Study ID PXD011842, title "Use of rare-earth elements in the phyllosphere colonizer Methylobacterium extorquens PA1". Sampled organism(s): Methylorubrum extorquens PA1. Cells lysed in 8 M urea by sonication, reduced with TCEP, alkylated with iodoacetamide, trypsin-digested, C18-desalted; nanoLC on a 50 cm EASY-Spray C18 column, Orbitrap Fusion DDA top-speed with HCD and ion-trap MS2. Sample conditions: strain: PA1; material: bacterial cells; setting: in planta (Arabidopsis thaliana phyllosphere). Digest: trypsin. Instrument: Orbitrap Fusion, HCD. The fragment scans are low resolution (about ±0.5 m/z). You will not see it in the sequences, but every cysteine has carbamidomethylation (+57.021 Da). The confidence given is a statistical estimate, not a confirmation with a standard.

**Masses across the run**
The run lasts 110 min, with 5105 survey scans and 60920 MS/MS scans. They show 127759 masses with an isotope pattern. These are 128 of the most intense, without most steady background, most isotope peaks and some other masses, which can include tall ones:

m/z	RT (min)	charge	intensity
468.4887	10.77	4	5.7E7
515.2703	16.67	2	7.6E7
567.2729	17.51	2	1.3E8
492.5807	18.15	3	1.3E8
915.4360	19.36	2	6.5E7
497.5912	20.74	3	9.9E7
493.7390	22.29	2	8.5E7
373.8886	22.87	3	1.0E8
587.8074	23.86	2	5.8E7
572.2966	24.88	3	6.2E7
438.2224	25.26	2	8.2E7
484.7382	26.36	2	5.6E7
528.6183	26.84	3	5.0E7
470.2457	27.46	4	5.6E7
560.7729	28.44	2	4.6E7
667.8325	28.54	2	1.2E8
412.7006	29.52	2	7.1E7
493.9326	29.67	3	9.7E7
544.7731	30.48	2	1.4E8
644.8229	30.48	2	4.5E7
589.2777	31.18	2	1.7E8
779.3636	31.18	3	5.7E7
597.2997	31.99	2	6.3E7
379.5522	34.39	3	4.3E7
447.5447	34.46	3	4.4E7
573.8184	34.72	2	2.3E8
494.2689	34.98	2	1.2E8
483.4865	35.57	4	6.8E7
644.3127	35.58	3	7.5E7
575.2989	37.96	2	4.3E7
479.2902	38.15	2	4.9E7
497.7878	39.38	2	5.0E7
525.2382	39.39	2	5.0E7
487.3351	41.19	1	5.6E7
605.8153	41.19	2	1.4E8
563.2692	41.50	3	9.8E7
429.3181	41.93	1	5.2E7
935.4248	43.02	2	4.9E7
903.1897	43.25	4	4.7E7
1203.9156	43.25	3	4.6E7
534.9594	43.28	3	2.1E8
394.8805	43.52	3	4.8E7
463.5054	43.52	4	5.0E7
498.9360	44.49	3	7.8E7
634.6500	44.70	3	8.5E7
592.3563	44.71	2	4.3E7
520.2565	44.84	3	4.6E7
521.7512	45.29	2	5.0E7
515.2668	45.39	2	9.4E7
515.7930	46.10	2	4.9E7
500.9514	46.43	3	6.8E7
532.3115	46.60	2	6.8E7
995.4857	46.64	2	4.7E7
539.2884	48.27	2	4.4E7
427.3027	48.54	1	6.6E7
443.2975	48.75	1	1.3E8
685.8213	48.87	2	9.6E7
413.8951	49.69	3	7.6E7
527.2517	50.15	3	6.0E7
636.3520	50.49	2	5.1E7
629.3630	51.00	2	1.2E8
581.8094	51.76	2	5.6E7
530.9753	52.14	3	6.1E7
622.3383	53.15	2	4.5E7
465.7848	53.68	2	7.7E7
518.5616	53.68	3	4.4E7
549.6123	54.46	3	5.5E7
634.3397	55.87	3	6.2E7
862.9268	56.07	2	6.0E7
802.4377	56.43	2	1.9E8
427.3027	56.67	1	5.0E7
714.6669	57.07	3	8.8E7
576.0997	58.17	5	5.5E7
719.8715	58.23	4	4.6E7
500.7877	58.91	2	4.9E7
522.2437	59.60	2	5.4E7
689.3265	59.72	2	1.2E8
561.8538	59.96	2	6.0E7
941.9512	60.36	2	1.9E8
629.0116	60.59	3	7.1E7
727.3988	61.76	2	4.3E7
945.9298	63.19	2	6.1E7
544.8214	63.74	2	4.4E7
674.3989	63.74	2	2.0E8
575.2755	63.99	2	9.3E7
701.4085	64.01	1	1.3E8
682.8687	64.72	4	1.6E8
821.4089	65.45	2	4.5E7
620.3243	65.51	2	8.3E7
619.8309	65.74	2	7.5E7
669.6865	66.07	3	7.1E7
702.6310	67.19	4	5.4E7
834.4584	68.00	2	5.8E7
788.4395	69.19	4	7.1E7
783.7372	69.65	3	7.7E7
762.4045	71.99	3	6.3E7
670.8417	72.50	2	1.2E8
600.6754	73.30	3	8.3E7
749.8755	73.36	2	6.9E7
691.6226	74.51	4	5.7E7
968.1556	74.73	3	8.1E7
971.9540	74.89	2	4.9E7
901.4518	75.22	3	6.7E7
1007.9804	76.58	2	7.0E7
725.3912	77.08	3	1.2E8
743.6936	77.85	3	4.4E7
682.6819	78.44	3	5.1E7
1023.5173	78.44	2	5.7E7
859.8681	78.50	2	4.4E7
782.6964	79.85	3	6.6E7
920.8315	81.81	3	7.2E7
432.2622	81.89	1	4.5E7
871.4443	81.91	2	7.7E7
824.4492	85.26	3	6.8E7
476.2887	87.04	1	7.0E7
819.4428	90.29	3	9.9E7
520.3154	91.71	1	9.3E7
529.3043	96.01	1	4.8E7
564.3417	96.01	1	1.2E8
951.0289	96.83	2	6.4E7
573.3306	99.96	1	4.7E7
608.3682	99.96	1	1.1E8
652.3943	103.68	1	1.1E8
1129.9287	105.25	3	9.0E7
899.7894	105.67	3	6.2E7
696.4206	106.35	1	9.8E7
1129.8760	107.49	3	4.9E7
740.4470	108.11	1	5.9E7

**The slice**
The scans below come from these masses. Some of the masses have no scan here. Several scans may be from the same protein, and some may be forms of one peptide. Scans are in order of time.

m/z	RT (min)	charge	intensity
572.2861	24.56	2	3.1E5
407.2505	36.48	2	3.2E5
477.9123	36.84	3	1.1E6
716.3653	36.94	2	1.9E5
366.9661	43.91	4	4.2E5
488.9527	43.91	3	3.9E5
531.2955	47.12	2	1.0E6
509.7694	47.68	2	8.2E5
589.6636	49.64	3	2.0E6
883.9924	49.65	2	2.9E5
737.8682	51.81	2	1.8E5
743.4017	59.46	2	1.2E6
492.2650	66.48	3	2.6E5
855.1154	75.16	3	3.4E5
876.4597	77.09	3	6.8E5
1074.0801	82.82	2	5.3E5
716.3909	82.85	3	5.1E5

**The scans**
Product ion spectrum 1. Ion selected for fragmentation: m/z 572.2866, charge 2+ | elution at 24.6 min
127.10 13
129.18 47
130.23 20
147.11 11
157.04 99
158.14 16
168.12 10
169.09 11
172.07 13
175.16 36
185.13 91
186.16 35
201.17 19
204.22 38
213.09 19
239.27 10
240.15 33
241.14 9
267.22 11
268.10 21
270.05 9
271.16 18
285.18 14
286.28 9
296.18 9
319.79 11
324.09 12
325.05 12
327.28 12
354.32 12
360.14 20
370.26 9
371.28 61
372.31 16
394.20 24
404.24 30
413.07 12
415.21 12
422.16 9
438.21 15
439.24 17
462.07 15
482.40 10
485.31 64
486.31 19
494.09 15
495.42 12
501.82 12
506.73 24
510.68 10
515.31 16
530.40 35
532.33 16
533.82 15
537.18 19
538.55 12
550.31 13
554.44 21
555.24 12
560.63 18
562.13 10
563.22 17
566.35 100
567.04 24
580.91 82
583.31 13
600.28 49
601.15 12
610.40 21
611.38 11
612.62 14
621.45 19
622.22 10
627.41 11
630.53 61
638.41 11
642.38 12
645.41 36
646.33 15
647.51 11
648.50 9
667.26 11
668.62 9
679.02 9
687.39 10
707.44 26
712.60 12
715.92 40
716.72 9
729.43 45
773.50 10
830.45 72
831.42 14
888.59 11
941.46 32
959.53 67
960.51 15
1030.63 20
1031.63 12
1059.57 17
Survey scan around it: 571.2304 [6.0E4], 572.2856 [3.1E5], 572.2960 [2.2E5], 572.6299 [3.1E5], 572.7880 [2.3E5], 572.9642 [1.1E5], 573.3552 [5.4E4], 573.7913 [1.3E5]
Best match: LAETEDNPVR (very high, 99%)
Fragment annotation:
157.04 a2 or y1-H2O
185.13 b2
830.45 y7
959.53 y8
485.31 y4
371.28 y3
600.28 y5
729.43 y6
175.16 y1
1030.63 y9
486.31 y4 iso1
563.22 p-H2O 2+
372.31 y3 iso1
960.51 y8 iso1
831.42 y7 iso1
583.31 y5-NH3
601.15 y5 iso1
415.21 b4
1031.63 y9 iso1
296.18 b3-H2O

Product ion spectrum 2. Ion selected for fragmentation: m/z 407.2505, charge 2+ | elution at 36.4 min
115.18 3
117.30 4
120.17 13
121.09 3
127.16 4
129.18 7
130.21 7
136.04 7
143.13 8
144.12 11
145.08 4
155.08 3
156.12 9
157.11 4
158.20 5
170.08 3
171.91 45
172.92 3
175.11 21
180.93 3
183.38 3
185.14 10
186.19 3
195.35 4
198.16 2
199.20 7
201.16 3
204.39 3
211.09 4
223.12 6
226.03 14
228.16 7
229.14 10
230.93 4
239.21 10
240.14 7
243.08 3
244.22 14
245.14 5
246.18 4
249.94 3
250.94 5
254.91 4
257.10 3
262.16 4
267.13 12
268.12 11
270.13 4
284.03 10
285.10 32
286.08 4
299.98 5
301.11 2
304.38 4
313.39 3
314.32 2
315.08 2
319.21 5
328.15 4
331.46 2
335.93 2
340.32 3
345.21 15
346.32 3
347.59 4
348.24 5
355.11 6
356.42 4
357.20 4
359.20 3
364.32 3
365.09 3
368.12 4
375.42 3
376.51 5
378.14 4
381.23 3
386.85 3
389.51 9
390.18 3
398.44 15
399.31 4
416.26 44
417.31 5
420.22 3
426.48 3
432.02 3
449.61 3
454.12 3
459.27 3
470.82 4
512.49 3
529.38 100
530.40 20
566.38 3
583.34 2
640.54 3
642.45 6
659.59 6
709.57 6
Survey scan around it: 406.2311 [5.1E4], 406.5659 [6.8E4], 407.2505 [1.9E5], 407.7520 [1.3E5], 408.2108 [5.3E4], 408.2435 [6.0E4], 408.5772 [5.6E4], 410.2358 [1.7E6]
Best match: NGILAVAR (very high, 99%)
Fragment annotation:
529.38 y5
171.91 b2
416.26 y4
285.10 b3
175.11 y1
530.40 y5 iso1
345.21 y3
398.44 p-H2O 2+
267.13 b3-H2O
144.12 a2
229.14 y2-NH3
228.16 y2-H2O
642.45 y6
417.31 y4 iso1
246.18 y2
155.08 b2-NH3
381.23 b4-NH3

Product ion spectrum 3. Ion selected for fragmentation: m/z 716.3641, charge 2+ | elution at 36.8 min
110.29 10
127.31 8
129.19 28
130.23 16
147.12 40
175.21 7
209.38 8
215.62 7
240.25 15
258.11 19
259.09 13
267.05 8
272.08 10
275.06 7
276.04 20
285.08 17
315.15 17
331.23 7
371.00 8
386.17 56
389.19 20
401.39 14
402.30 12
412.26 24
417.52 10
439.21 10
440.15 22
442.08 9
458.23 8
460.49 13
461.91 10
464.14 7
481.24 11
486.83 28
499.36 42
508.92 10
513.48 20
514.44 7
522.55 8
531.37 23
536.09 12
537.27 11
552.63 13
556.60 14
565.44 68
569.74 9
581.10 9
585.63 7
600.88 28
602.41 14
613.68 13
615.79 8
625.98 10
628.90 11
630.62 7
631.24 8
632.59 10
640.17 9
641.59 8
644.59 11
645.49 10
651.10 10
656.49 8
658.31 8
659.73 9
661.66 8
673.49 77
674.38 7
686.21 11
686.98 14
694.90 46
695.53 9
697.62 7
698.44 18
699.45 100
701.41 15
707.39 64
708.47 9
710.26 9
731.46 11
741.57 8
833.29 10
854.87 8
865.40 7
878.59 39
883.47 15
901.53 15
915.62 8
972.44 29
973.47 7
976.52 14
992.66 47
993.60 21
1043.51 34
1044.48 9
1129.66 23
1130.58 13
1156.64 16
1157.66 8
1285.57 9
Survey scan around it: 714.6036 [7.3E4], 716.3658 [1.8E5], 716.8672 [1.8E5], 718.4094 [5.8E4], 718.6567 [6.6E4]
Best match: GSSAHNFTVAALEK (very high, 99%)
Fragment annotation:
565.44 y10 2+
707.39 p-H2O 2+
992.66 y9
147.12 y1
878.59 y8
1043.51 b11
972.44 b10
129.19 y1-H2O
600.88 y11 2+
412.26 a5
531.37 y5
1129.66 y10
440.15 b5
993.60 y9 iso1
389.19 y3
276.04 y2
258.11 y2-H2O
285.08 b4-H2O
1156.64 b12
901.53 b9
701.41 b7
883.47 b9-H2O
1130.58 y10 iso1
731.46 y7
644.59 y12 2+
1285.57 b13
1044.48 b11 iso1
1157.66 b12 iso1
275.06 a4
973.47 b10 iso1

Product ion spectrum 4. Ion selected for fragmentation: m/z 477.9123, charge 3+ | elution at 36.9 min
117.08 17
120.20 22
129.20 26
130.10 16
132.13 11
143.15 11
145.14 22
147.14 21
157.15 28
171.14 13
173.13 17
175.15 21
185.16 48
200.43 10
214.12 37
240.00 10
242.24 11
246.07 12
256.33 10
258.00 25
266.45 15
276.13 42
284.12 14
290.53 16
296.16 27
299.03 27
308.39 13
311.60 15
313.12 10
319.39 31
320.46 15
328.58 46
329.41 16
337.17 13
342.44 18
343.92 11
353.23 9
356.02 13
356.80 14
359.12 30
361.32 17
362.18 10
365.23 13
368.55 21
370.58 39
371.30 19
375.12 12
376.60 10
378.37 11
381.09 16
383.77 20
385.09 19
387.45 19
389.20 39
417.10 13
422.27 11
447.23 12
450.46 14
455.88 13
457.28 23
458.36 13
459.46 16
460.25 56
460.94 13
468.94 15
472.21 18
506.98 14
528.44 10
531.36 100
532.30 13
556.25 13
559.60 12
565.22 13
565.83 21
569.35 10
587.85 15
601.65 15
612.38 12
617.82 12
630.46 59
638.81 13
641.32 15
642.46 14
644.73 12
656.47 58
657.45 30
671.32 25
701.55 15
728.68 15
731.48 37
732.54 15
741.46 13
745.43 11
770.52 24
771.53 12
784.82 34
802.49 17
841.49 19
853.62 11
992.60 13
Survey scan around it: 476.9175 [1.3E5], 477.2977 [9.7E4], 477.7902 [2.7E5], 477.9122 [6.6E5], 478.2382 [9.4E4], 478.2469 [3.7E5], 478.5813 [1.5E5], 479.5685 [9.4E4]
The same neutral mass as scan 3, in a different charge state and at about the same time. Shared peaks include that scan's y1, y2, y3, y5, y7 and y9.
Best match: GSSAHNFTVAALEK (very high, 99%)
Fragment annotation:
531.36 y5
630.46 y6
460.25 y4
276.13 y2
389.20 y3
214.12 b3-H2O
731.48 y7
120.20 imm F
145.14 b2
147.14 y1
117.08 a2
802.49 b8
732.54 y7 iso1
992.60 y9
532.30 y5 iso1
612.38 y6-H2O
422.27 b5-H2O

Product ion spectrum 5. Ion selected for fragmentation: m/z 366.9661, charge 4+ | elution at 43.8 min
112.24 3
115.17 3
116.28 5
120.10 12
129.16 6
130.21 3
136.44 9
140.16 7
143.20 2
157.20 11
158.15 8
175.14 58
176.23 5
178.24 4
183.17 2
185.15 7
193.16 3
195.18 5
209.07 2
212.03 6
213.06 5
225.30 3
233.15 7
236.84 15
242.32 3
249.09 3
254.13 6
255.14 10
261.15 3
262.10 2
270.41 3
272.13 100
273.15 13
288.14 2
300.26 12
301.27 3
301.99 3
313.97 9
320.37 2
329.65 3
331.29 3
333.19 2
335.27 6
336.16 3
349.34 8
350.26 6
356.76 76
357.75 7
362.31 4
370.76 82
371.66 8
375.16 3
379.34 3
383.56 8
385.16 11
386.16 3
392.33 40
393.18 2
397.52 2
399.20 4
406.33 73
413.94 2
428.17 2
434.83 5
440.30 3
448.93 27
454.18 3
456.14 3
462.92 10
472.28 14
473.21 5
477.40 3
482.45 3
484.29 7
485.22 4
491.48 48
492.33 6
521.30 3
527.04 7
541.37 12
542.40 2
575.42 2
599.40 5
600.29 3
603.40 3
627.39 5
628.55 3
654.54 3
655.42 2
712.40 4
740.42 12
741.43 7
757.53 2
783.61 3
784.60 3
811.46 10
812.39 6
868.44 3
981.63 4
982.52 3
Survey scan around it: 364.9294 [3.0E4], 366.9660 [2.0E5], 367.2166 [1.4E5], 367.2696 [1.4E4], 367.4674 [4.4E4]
Best match: IADRFHAIGVIPR (very high, 99%)
Fragment annotation:
272.13 y2
370.76 b6 2+
406.33 b7 2+
175.14 y1
491.48 b9 2+
300.26 b3
120.10 imm F
740.42 b6
541.37 y5
385.16 y3
157.20 a2
255.14 y2-NH3
811.46 b7
462.92 b8 2+
741.43 b6 iso1
484.29 y4
185.15 b2
812.39 b7 iso1
981.63 b9
603.40 b5
386.16 y3 iso1
654.54 y6
542.40 y5 iso1

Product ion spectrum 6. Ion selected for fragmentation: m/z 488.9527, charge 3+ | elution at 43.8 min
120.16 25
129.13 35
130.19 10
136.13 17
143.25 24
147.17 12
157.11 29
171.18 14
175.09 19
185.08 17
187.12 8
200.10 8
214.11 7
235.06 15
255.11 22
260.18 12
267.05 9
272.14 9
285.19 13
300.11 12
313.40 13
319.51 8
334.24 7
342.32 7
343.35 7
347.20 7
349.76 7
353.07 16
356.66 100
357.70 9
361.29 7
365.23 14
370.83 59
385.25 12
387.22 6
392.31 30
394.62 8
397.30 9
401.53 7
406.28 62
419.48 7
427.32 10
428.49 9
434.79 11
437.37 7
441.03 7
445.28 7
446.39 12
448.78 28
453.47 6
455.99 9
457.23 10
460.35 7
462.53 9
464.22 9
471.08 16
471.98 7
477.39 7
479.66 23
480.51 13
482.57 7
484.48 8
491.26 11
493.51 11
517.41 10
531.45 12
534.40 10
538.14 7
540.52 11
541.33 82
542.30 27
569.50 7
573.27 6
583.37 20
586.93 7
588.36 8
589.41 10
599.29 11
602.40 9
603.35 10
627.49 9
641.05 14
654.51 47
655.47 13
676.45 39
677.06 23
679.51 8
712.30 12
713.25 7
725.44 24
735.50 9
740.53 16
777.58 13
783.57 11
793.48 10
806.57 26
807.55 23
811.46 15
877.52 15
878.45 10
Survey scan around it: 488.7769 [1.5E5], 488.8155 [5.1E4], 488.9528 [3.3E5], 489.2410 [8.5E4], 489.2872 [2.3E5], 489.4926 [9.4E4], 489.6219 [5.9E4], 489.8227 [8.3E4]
Same neutral mass as scan 5, at another charge and at about the same time. Recurring here: scan 5's b7, b7 2+, b9 2+, y1, y2, y3, y5 and y6.
Best match: IADRFHAIGVIPR (very high, 99%)
Fragment annotation:
541.33 y5
406.28 b7 2+
370.83 b6 2+
654.51 y6
676.45 y12 2+
157.11 a2 or y1-H2O
542.30 y5 iso1
120.16 imm F
725.44 y7
255.11 y2-NH3
583.37 y10 2+
175.09 y1
185.08 b2
811.46 b7
641.05 y11 2+
655.47 y6 iso1
385.25 y3
300.11 b3
491.26 b9 2+
603.35 b5
272.14 y2

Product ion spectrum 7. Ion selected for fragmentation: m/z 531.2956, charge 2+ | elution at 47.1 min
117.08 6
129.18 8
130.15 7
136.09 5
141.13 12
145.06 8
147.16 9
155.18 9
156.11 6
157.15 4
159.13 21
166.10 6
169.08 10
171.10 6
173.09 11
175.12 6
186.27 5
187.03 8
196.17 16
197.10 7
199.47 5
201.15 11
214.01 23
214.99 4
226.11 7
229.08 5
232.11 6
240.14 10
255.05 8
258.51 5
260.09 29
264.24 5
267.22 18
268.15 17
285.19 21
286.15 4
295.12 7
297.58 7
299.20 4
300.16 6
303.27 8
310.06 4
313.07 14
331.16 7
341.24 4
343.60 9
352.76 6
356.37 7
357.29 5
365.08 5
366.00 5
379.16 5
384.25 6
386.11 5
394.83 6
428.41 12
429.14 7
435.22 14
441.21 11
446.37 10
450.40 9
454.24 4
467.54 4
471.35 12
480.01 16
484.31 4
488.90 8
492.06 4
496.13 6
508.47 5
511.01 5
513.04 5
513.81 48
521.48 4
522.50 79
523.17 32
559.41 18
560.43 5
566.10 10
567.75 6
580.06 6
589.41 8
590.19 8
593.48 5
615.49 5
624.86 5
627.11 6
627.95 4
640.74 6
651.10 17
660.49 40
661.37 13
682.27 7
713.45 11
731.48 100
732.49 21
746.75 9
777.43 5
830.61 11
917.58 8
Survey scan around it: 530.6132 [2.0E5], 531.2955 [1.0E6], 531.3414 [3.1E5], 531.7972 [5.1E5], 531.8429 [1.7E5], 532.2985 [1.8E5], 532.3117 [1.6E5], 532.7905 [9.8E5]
Best match: GSSVATLADLK (very high, 99%)
Fragment annotation:
731.48 y7
522.50 p-H2O 2+
660.49 y6
523.17 p-NH3 2+
260.09 y2
214.01 b3-H2O
732.49 y7 iso1
559.41 y5
313.07 b4-H2O
661.37 y6 iso1
713.45 y7-H2O
830.61 y8
446.37 y4
147.16 y1
129.18 y1-H2O
145.06 b2
917.58 y9
303.27 a4
331.16 b4
117.08 a2
384.25 b5-H2O
232.11 b3
560.43 y5 iso1

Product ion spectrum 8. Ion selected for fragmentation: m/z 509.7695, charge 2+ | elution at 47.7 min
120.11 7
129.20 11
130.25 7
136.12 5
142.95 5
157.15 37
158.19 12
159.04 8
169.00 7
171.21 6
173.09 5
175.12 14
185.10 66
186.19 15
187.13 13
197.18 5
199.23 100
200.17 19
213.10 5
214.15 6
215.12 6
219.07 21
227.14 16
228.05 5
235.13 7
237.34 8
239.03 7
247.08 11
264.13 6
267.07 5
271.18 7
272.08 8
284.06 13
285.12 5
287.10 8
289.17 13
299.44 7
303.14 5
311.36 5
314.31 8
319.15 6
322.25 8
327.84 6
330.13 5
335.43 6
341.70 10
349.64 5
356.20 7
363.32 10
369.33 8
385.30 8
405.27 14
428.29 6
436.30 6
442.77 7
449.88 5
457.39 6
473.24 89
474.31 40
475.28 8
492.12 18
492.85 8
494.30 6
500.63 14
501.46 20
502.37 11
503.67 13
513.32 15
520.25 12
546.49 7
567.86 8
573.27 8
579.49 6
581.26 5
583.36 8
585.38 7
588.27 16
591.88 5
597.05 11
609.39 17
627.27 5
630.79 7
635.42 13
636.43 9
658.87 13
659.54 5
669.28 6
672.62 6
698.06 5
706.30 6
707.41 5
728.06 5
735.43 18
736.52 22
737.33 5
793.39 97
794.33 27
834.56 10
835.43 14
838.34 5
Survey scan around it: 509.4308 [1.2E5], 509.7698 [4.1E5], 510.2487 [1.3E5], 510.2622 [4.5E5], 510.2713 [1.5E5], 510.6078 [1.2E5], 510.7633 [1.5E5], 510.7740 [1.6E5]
Best match: ALVFDPSNR (very high, 99%)
Fragment annotation:
473.24 y4
185.10 b2
157.15 a2
735.43 y6
588.27 y5
500.63 p-H2O 2+
175.12 y1
289.17 y2
284.06 b3
834.56 y7
120.11 imm F
271.18 y2-H2O

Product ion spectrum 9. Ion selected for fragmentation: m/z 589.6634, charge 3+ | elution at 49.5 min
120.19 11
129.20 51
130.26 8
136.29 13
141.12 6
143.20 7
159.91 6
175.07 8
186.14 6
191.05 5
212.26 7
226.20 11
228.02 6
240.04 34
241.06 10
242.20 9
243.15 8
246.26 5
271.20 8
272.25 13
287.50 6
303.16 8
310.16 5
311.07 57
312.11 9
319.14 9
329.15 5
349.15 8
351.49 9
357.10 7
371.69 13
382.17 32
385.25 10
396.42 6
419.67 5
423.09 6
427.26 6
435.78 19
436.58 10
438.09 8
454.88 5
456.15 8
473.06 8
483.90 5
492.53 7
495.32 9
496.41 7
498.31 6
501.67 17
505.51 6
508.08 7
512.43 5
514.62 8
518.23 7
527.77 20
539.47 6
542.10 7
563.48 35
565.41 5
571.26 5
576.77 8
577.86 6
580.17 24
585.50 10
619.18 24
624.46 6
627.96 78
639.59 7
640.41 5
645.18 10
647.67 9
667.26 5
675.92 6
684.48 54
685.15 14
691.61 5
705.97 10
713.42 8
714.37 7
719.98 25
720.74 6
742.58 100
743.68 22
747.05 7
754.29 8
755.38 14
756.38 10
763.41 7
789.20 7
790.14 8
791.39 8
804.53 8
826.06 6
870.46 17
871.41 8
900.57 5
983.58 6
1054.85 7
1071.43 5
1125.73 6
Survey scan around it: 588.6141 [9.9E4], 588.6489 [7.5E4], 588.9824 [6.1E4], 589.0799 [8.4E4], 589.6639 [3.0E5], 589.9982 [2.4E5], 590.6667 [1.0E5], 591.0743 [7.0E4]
Best match: EQAAIEAALKPQGVSVR (very high, 99%)
Fragment annotation:
742.58 y7
627.96 y12 2+
311.07 b3-H2O
684.48 y13 2+
563.48 y11 2+
240.04 b2-H2O
382.17 b4-H2O
719.98 y14 2+
743.68 y7 iso1
527.77 y10 2+
435.78 y8 2+
870.46 y8
755.38 y15 2+
371.69 y7 2+
645.18 y6
495.32 b5-H2O
175.07 y1
871.41 y8 iso1
713.42 b7
492.53 y9 2+
1125.73 y11
983.58 y9
329.15 b3

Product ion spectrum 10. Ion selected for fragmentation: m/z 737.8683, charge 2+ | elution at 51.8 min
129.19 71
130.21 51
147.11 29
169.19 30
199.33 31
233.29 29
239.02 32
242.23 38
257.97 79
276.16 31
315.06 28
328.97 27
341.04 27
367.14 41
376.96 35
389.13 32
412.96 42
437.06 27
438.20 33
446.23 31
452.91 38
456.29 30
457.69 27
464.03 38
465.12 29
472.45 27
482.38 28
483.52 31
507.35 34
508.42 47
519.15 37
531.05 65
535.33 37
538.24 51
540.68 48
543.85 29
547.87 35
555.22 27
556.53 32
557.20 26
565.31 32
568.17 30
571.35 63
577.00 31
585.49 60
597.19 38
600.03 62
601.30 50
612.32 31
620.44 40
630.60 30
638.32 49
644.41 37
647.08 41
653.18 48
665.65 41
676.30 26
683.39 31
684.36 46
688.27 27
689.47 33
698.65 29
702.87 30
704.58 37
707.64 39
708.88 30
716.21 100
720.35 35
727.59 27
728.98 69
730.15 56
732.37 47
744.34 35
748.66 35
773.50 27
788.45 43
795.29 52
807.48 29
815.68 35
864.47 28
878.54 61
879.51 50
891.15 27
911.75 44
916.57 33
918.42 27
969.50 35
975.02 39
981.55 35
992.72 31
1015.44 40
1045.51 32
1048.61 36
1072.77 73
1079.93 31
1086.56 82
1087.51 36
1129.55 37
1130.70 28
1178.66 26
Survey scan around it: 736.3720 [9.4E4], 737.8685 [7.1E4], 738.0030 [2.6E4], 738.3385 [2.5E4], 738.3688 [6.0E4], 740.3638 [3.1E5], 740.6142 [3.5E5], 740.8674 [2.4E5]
Relative to scan 4, this peptide measures about 43.01 Da heavier. Recurring here: that scan's y1, y2, y3, y6 and y9.
Best match: (+43.01)-GSSAHNFTVAALEK (moderate, 75%)
Fragment annotation:
1086.56 b11
728.98 p-H2O 2+
878.54 y8
1015.44 b10
597.19 b6
644.41 y12 2+
1129.55 y10
1087.51 b11 iso1
744.34 b7
389.13 y3
992.72 y9
276.16 y2
630.60 y6
147.11 y1
543.85 b11 2+
1130.70 y10 iso1
688.27 y13 2+

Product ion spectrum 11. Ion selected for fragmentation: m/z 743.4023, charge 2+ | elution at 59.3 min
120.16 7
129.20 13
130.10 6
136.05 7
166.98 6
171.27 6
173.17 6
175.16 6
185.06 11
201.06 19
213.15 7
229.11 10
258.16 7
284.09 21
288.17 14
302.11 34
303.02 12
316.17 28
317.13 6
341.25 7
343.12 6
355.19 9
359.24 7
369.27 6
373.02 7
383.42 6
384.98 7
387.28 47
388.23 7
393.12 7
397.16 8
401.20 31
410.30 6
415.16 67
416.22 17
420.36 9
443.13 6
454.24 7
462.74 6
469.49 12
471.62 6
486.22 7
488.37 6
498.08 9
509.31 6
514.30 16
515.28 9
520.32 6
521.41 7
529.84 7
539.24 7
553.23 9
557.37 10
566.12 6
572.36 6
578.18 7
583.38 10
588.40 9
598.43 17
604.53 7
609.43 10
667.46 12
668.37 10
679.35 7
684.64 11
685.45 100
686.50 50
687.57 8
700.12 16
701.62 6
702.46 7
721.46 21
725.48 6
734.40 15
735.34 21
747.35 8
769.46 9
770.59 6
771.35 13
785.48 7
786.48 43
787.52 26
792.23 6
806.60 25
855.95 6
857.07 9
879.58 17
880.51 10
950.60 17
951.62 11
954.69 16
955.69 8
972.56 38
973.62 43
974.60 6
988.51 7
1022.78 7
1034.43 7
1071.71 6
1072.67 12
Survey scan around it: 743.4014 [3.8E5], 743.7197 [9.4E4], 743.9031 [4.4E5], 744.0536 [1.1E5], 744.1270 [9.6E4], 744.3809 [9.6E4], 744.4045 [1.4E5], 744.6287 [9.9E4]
Best match: VSDIVWTPPATATK (very high, 99%)
Fragment annotation:
685.45 y7
415.16 b4
686.50 y7 iso1
387.28 a4
786.48 y8
972.56 y9
302.11 b3
787.52 y8 iso1
284.09 b3-H2O
416.22 b4 iso1
514.30 b5
734.40 p-H2O 2+
129.20 y1-H2O
769.46 y8-NH3
588.40 y6
420.36 y4
397.16 b4-H2O
486.22 a5
1071.71 y10
770.59 y8-NH3 iso1

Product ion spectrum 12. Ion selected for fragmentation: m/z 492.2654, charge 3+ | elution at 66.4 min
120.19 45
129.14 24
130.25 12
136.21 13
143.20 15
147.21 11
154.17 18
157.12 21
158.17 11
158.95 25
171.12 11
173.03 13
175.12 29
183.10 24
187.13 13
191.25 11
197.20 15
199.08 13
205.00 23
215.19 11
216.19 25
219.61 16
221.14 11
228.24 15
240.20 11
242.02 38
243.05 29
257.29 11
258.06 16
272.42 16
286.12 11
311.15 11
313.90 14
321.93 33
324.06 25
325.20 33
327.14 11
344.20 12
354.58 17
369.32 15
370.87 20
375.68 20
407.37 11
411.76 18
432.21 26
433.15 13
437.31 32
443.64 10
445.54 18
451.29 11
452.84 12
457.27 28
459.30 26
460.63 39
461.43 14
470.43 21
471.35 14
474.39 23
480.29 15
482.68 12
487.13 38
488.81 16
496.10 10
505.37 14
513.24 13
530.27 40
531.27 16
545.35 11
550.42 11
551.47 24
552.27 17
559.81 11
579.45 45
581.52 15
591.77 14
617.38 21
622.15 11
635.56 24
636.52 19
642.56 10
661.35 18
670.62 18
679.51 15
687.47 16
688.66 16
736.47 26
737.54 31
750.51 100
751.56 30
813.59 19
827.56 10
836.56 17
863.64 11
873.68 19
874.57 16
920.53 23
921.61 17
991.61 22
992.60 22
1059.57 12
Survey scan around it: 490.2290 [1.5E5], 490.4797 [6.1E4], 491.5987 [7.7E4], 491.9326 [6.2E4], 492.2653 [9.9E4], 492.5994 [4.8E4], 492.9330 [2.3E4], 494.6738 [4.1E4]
Best match: AGLLEAGLGYAHFR (very high, 99%)
Fragment annotation:
750.51 y6
120.19 imm F
530.27 y4
460.63 y8 2+
242.02 b3
321.93 y2
751.56 y6 iso1
175.12 y1
459.30 y3
432.21 y7 2+
129.14 b2
920.53 y8
991.61 y9
617.38 y11 2+
921.61 y8 iso1
531.27 y4 iso1
136.21 imm Y

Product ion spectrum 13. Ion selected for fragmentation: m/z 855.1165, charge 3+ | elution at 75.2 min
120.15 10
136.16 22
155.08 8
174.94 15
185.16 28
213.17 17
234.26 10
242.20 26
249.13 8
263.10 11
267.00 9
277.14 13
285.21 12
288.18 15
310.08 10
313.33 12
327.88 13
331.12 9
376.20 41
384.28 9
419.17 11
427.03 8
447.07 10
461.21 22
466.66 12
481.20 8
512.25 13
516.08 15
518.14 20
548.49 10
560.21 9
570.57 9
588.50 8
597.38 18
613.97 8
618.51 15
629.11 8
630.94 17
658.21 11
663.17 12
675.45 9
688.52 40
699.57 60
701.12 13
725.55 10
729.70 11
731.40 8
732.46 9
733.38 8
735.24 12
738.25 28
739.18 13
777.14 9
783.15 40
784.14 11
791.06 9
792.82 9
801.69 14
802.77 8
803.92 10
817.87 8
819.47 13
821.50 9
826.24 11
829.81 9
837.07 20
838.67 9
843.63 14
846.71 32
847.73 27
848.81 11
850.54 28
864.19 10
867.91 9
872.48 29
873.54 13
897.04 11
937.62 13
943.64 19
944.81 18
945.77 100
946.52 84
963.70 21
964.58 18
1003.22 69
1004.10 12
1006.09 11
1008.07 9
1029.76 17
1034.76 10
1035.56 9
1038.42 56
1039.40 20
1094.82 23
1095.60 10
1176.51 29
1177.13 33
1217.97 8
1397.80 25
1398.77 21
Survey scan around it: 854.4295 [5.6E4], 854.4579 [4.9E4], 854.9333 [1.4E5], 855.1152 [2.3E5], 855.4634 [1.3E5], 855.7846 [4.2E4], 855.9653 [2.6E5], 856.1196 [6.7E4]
Best match: IVYLANPNNPTGTYLPFEEVRR (very high, 99%)
Fragment annotation:
945.77 y16 2+
1003.22 b18 2+
1038.42 y18 2+
376.20 b3
688.52 y5
783.15 y13 2+
185.16 a2
1094.82 y19 2+
136.16 imm Y
213.17 b2
174.94 y1
897.04 y15 2+
120.15 imm F
331.12 y2
560.21 b5
817.87 y21 3+

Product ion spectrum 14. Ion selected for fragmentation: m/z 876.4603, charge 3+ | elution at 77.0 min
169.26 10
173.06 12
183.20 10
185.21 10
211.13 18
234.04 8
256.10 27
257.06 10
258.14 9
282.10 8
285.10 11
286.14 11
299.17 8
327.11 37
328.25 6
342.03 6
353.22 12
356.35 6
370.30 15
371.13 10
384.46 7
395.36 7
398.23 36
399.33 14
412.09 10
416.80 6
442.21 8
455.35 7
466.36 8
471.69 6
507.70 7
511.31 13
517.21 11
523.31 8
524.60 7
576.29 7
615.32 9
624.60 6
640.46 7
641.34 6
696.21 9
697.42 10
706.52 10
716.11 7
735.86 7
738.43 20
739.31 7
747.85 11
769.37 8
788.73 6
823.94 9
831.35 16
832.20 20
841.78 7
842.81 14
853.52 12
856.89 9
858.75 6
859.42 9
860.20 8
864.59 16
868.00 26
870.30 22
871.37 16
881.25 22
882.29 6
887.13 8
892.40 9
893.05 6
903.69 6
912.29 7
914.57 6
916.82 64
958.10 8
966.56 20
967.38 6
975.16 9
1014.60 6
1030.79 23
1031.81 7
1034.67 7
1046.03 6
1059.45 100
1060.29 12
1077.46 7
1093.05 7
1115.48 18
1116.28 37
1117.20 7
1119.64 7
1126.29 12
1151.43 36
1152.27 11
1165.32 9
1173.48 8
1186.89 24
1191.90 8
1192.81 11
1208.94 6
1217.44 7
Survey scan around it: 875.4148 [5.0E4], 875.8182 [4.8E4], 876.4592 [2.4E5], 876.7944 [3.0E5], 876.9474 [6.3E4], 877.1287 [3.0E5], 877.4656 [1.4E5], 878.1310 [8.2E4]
Best match: AAIAALGEVAVWCEGNRPSVAASLSK (very high, 99%)
Fragment annotation:
1059.45 y20 2+
916.82 y17 2+
327.11 b4
398.23 b5
1151.43 y22 2+
256.10 b3
1186.89 y23 2+
1030.79 y19 2+
881.25 y16 2+
966.56 b11
738.43 y14 2+
1115.48 y21 2+
831.35 y15 2+
399.33 b5 iso1
511.31 b6
697.42 b8
859.42 y9
299.17 a4
234.04 y2
576.29 y6
967.38 b11 iso1

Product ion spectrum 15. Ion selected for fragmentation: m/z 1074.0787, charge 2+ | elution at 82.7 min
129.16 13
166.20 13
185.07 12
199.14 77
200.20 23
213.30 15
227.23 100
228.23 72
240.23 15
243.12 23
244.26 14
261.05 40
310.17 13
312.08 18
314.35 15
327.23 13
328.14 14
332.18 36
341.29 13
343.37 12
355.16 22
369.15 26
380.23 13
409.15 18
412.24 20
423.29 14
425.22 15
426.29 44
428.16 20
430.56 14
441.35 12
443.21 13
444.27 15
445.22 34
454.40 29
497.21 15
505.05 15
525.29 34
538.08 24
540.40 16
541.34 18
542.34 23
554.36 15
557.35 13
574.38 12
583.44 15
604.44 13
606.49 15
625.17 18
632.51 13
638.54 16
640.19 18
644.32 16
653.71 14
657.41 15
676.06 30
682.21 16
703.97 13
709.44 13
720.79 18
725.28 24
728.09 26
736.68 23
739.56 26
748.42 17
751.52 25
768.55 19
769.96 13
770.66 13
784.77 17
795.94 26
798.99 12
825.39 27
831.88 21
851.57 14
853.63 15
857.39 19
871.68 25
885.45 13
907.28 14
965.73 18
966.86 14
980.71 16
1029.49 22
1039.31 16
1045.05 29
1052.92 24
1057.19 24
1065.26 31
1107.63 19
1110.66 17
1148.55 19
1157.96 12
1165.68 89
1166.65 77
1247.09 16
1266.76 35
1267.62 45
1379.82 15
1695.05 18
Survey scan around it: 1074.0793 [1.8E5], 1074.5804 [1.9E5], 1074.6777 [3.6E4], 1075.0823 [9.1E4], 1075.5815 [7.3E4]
Best match: ILVQAQDITPTNNFFLANK (very high, 99%)
Fragment annotation:
227.23 b2
1165.68 y10
199.14 a2
1166.65 y10 iso1
426.29 a4
261.05 y2
332.18 y3
1266.76 y11
445.22 y4
525.29 b5
1065.26 p-H2O 2+
454.40 b4
739.56 y6
751.52 b7-NH3
243.12 y2-H2O
768.55 b7
583.44 y10 2+
853.63 y7 or a8
1379.82 y12
129.16 y1-H2O
574.38 y5-H2O or y10-H2O 2+

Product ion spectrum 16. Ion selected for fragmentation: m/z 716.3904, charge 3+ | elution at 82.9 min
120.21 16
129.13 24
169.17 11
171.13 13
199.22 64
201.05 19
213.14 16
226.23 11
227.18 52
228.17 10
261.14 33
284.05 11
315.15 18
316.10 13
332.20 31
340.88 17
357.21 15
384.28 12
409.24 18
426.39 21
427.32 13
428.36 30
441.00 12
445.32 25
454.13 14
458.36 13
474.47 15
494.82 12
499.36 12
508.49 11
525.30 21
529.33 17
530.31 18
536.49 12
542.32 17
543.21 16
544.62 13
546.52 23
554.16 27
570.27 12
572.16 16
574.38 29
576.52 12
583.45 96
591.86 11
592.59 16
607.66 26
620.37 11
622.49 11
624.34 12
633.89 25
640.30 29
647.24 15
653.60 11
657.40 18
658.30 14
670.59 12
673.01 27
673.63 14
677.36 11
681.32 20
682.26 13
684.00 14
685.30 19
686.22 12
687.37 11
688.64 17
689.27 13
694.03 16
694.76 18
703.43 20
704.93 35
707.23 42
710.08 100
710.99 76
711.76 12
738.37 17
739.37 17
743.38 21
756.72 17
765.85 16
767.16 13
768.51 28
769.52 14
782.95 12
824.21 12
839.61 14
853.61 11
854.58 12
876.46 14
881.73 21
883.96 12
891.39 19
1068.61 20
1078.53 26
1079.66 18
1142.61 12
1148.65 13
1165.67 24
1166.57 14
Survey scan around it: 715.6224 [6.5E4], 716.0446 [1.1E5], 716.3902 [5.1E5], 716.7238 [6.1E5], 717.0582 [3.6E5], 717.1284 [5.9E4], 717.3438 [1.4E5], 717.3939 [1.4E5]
The same neutral mass as scan 15, at another charge and at about the same time. Recurring here: that scan's b5, b7, y2, y3, y4, y6, y10 and y10 2+.
Best match: ILVQAQDITPTNNFFLANK (very high, 99%)
Fragment annotation:
710.08 p-H2O 3+
583.45 y10 2+
199.22 a2
227.18 b2
704.93 b13 2+
261.14 y2
332.20 y3
574.38 y5-H2O or y10-H2O 2+
768.51 b7
445.32 y4
633.89 y11 2+
129.13 y1-H2O
1165.67 y10
525.30 b5
1068.61 y9
315.15 y3-NH3
739.37 y6
120.21 imm F
769.52 b7 iso1
1166.57 y10 iso1
853.61 y7 or a8

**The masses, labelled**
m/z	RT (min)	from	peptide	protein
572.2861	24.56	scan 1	LAETEDNPVR	NUDIX domain-containing protein (A0A1S1NZJ9)
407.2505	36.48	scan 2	NGILAVAR	ssuA
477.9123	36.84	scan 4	GSSAHNFTVAALEK	ssuA
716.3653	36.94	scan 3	GSSAHNFTVAALEK	ssuA
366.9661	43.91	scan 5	IADRFHAIGVIPR	ssuA
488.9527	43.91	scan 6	IADRFHAIGVIPR	ssuA
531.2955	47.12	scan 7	GSSVATLADLK	ssuA
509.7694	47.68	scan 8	ALVFDPSNR	NUDIX domain-containing protein (A0A1S1NZJ9)
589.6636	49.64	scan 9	EQAAIEAALKPQGVSVR	ssuA
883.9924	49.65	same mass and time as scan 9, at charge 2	EQAAIEAALKPQGVSVR	ssuA
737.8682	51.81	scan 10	(+43.01)-GSSAHNFTVAALEK (uncertain)	ssuA, if the peptide is right
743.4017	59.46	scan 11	VSDIVWTPPATATK	ssuA
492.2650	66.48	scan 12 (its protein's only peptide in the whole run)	AGLLEAGLGYAHFR	DUF488 domain-containing protein (A0A2N9ALF9) (rests on one peptide)
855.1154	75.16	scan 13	IVYLANPNNPTGTYLPFEEVRR	hisC
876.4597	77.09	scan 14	AAIAALGEVAVWCEGNRPSVAASLSK	ssuA
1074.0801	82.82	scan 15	ILVQAQDITPTNNFFLANK	ssuA
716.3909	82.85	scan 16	ILVQAQDITPTNNFFLANK	ssuA

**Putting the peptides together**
- Scans 1 and 8: 2 peptides of NUDIX domain-containing protein (BK022_14200, A0A1S1NZJ9, Methylorubrum extorquens). These scans cover residues 20-28 and 122-131 of its 177 residues.
- Scans 2, 3, 4, 5, 6, 7, 9, 11, 14, 15 and 16: 8 peptides of Putative aliphatic sulfonates-binding protein (ssuA, A0A2N9ANN0, Methylorubrum extorquens). These scans cover residues 41-65, 124-134, 143-156, 204-222, 234-259, 293-305 and 309-322 of its 327 residues. Scan 10 may belong here too.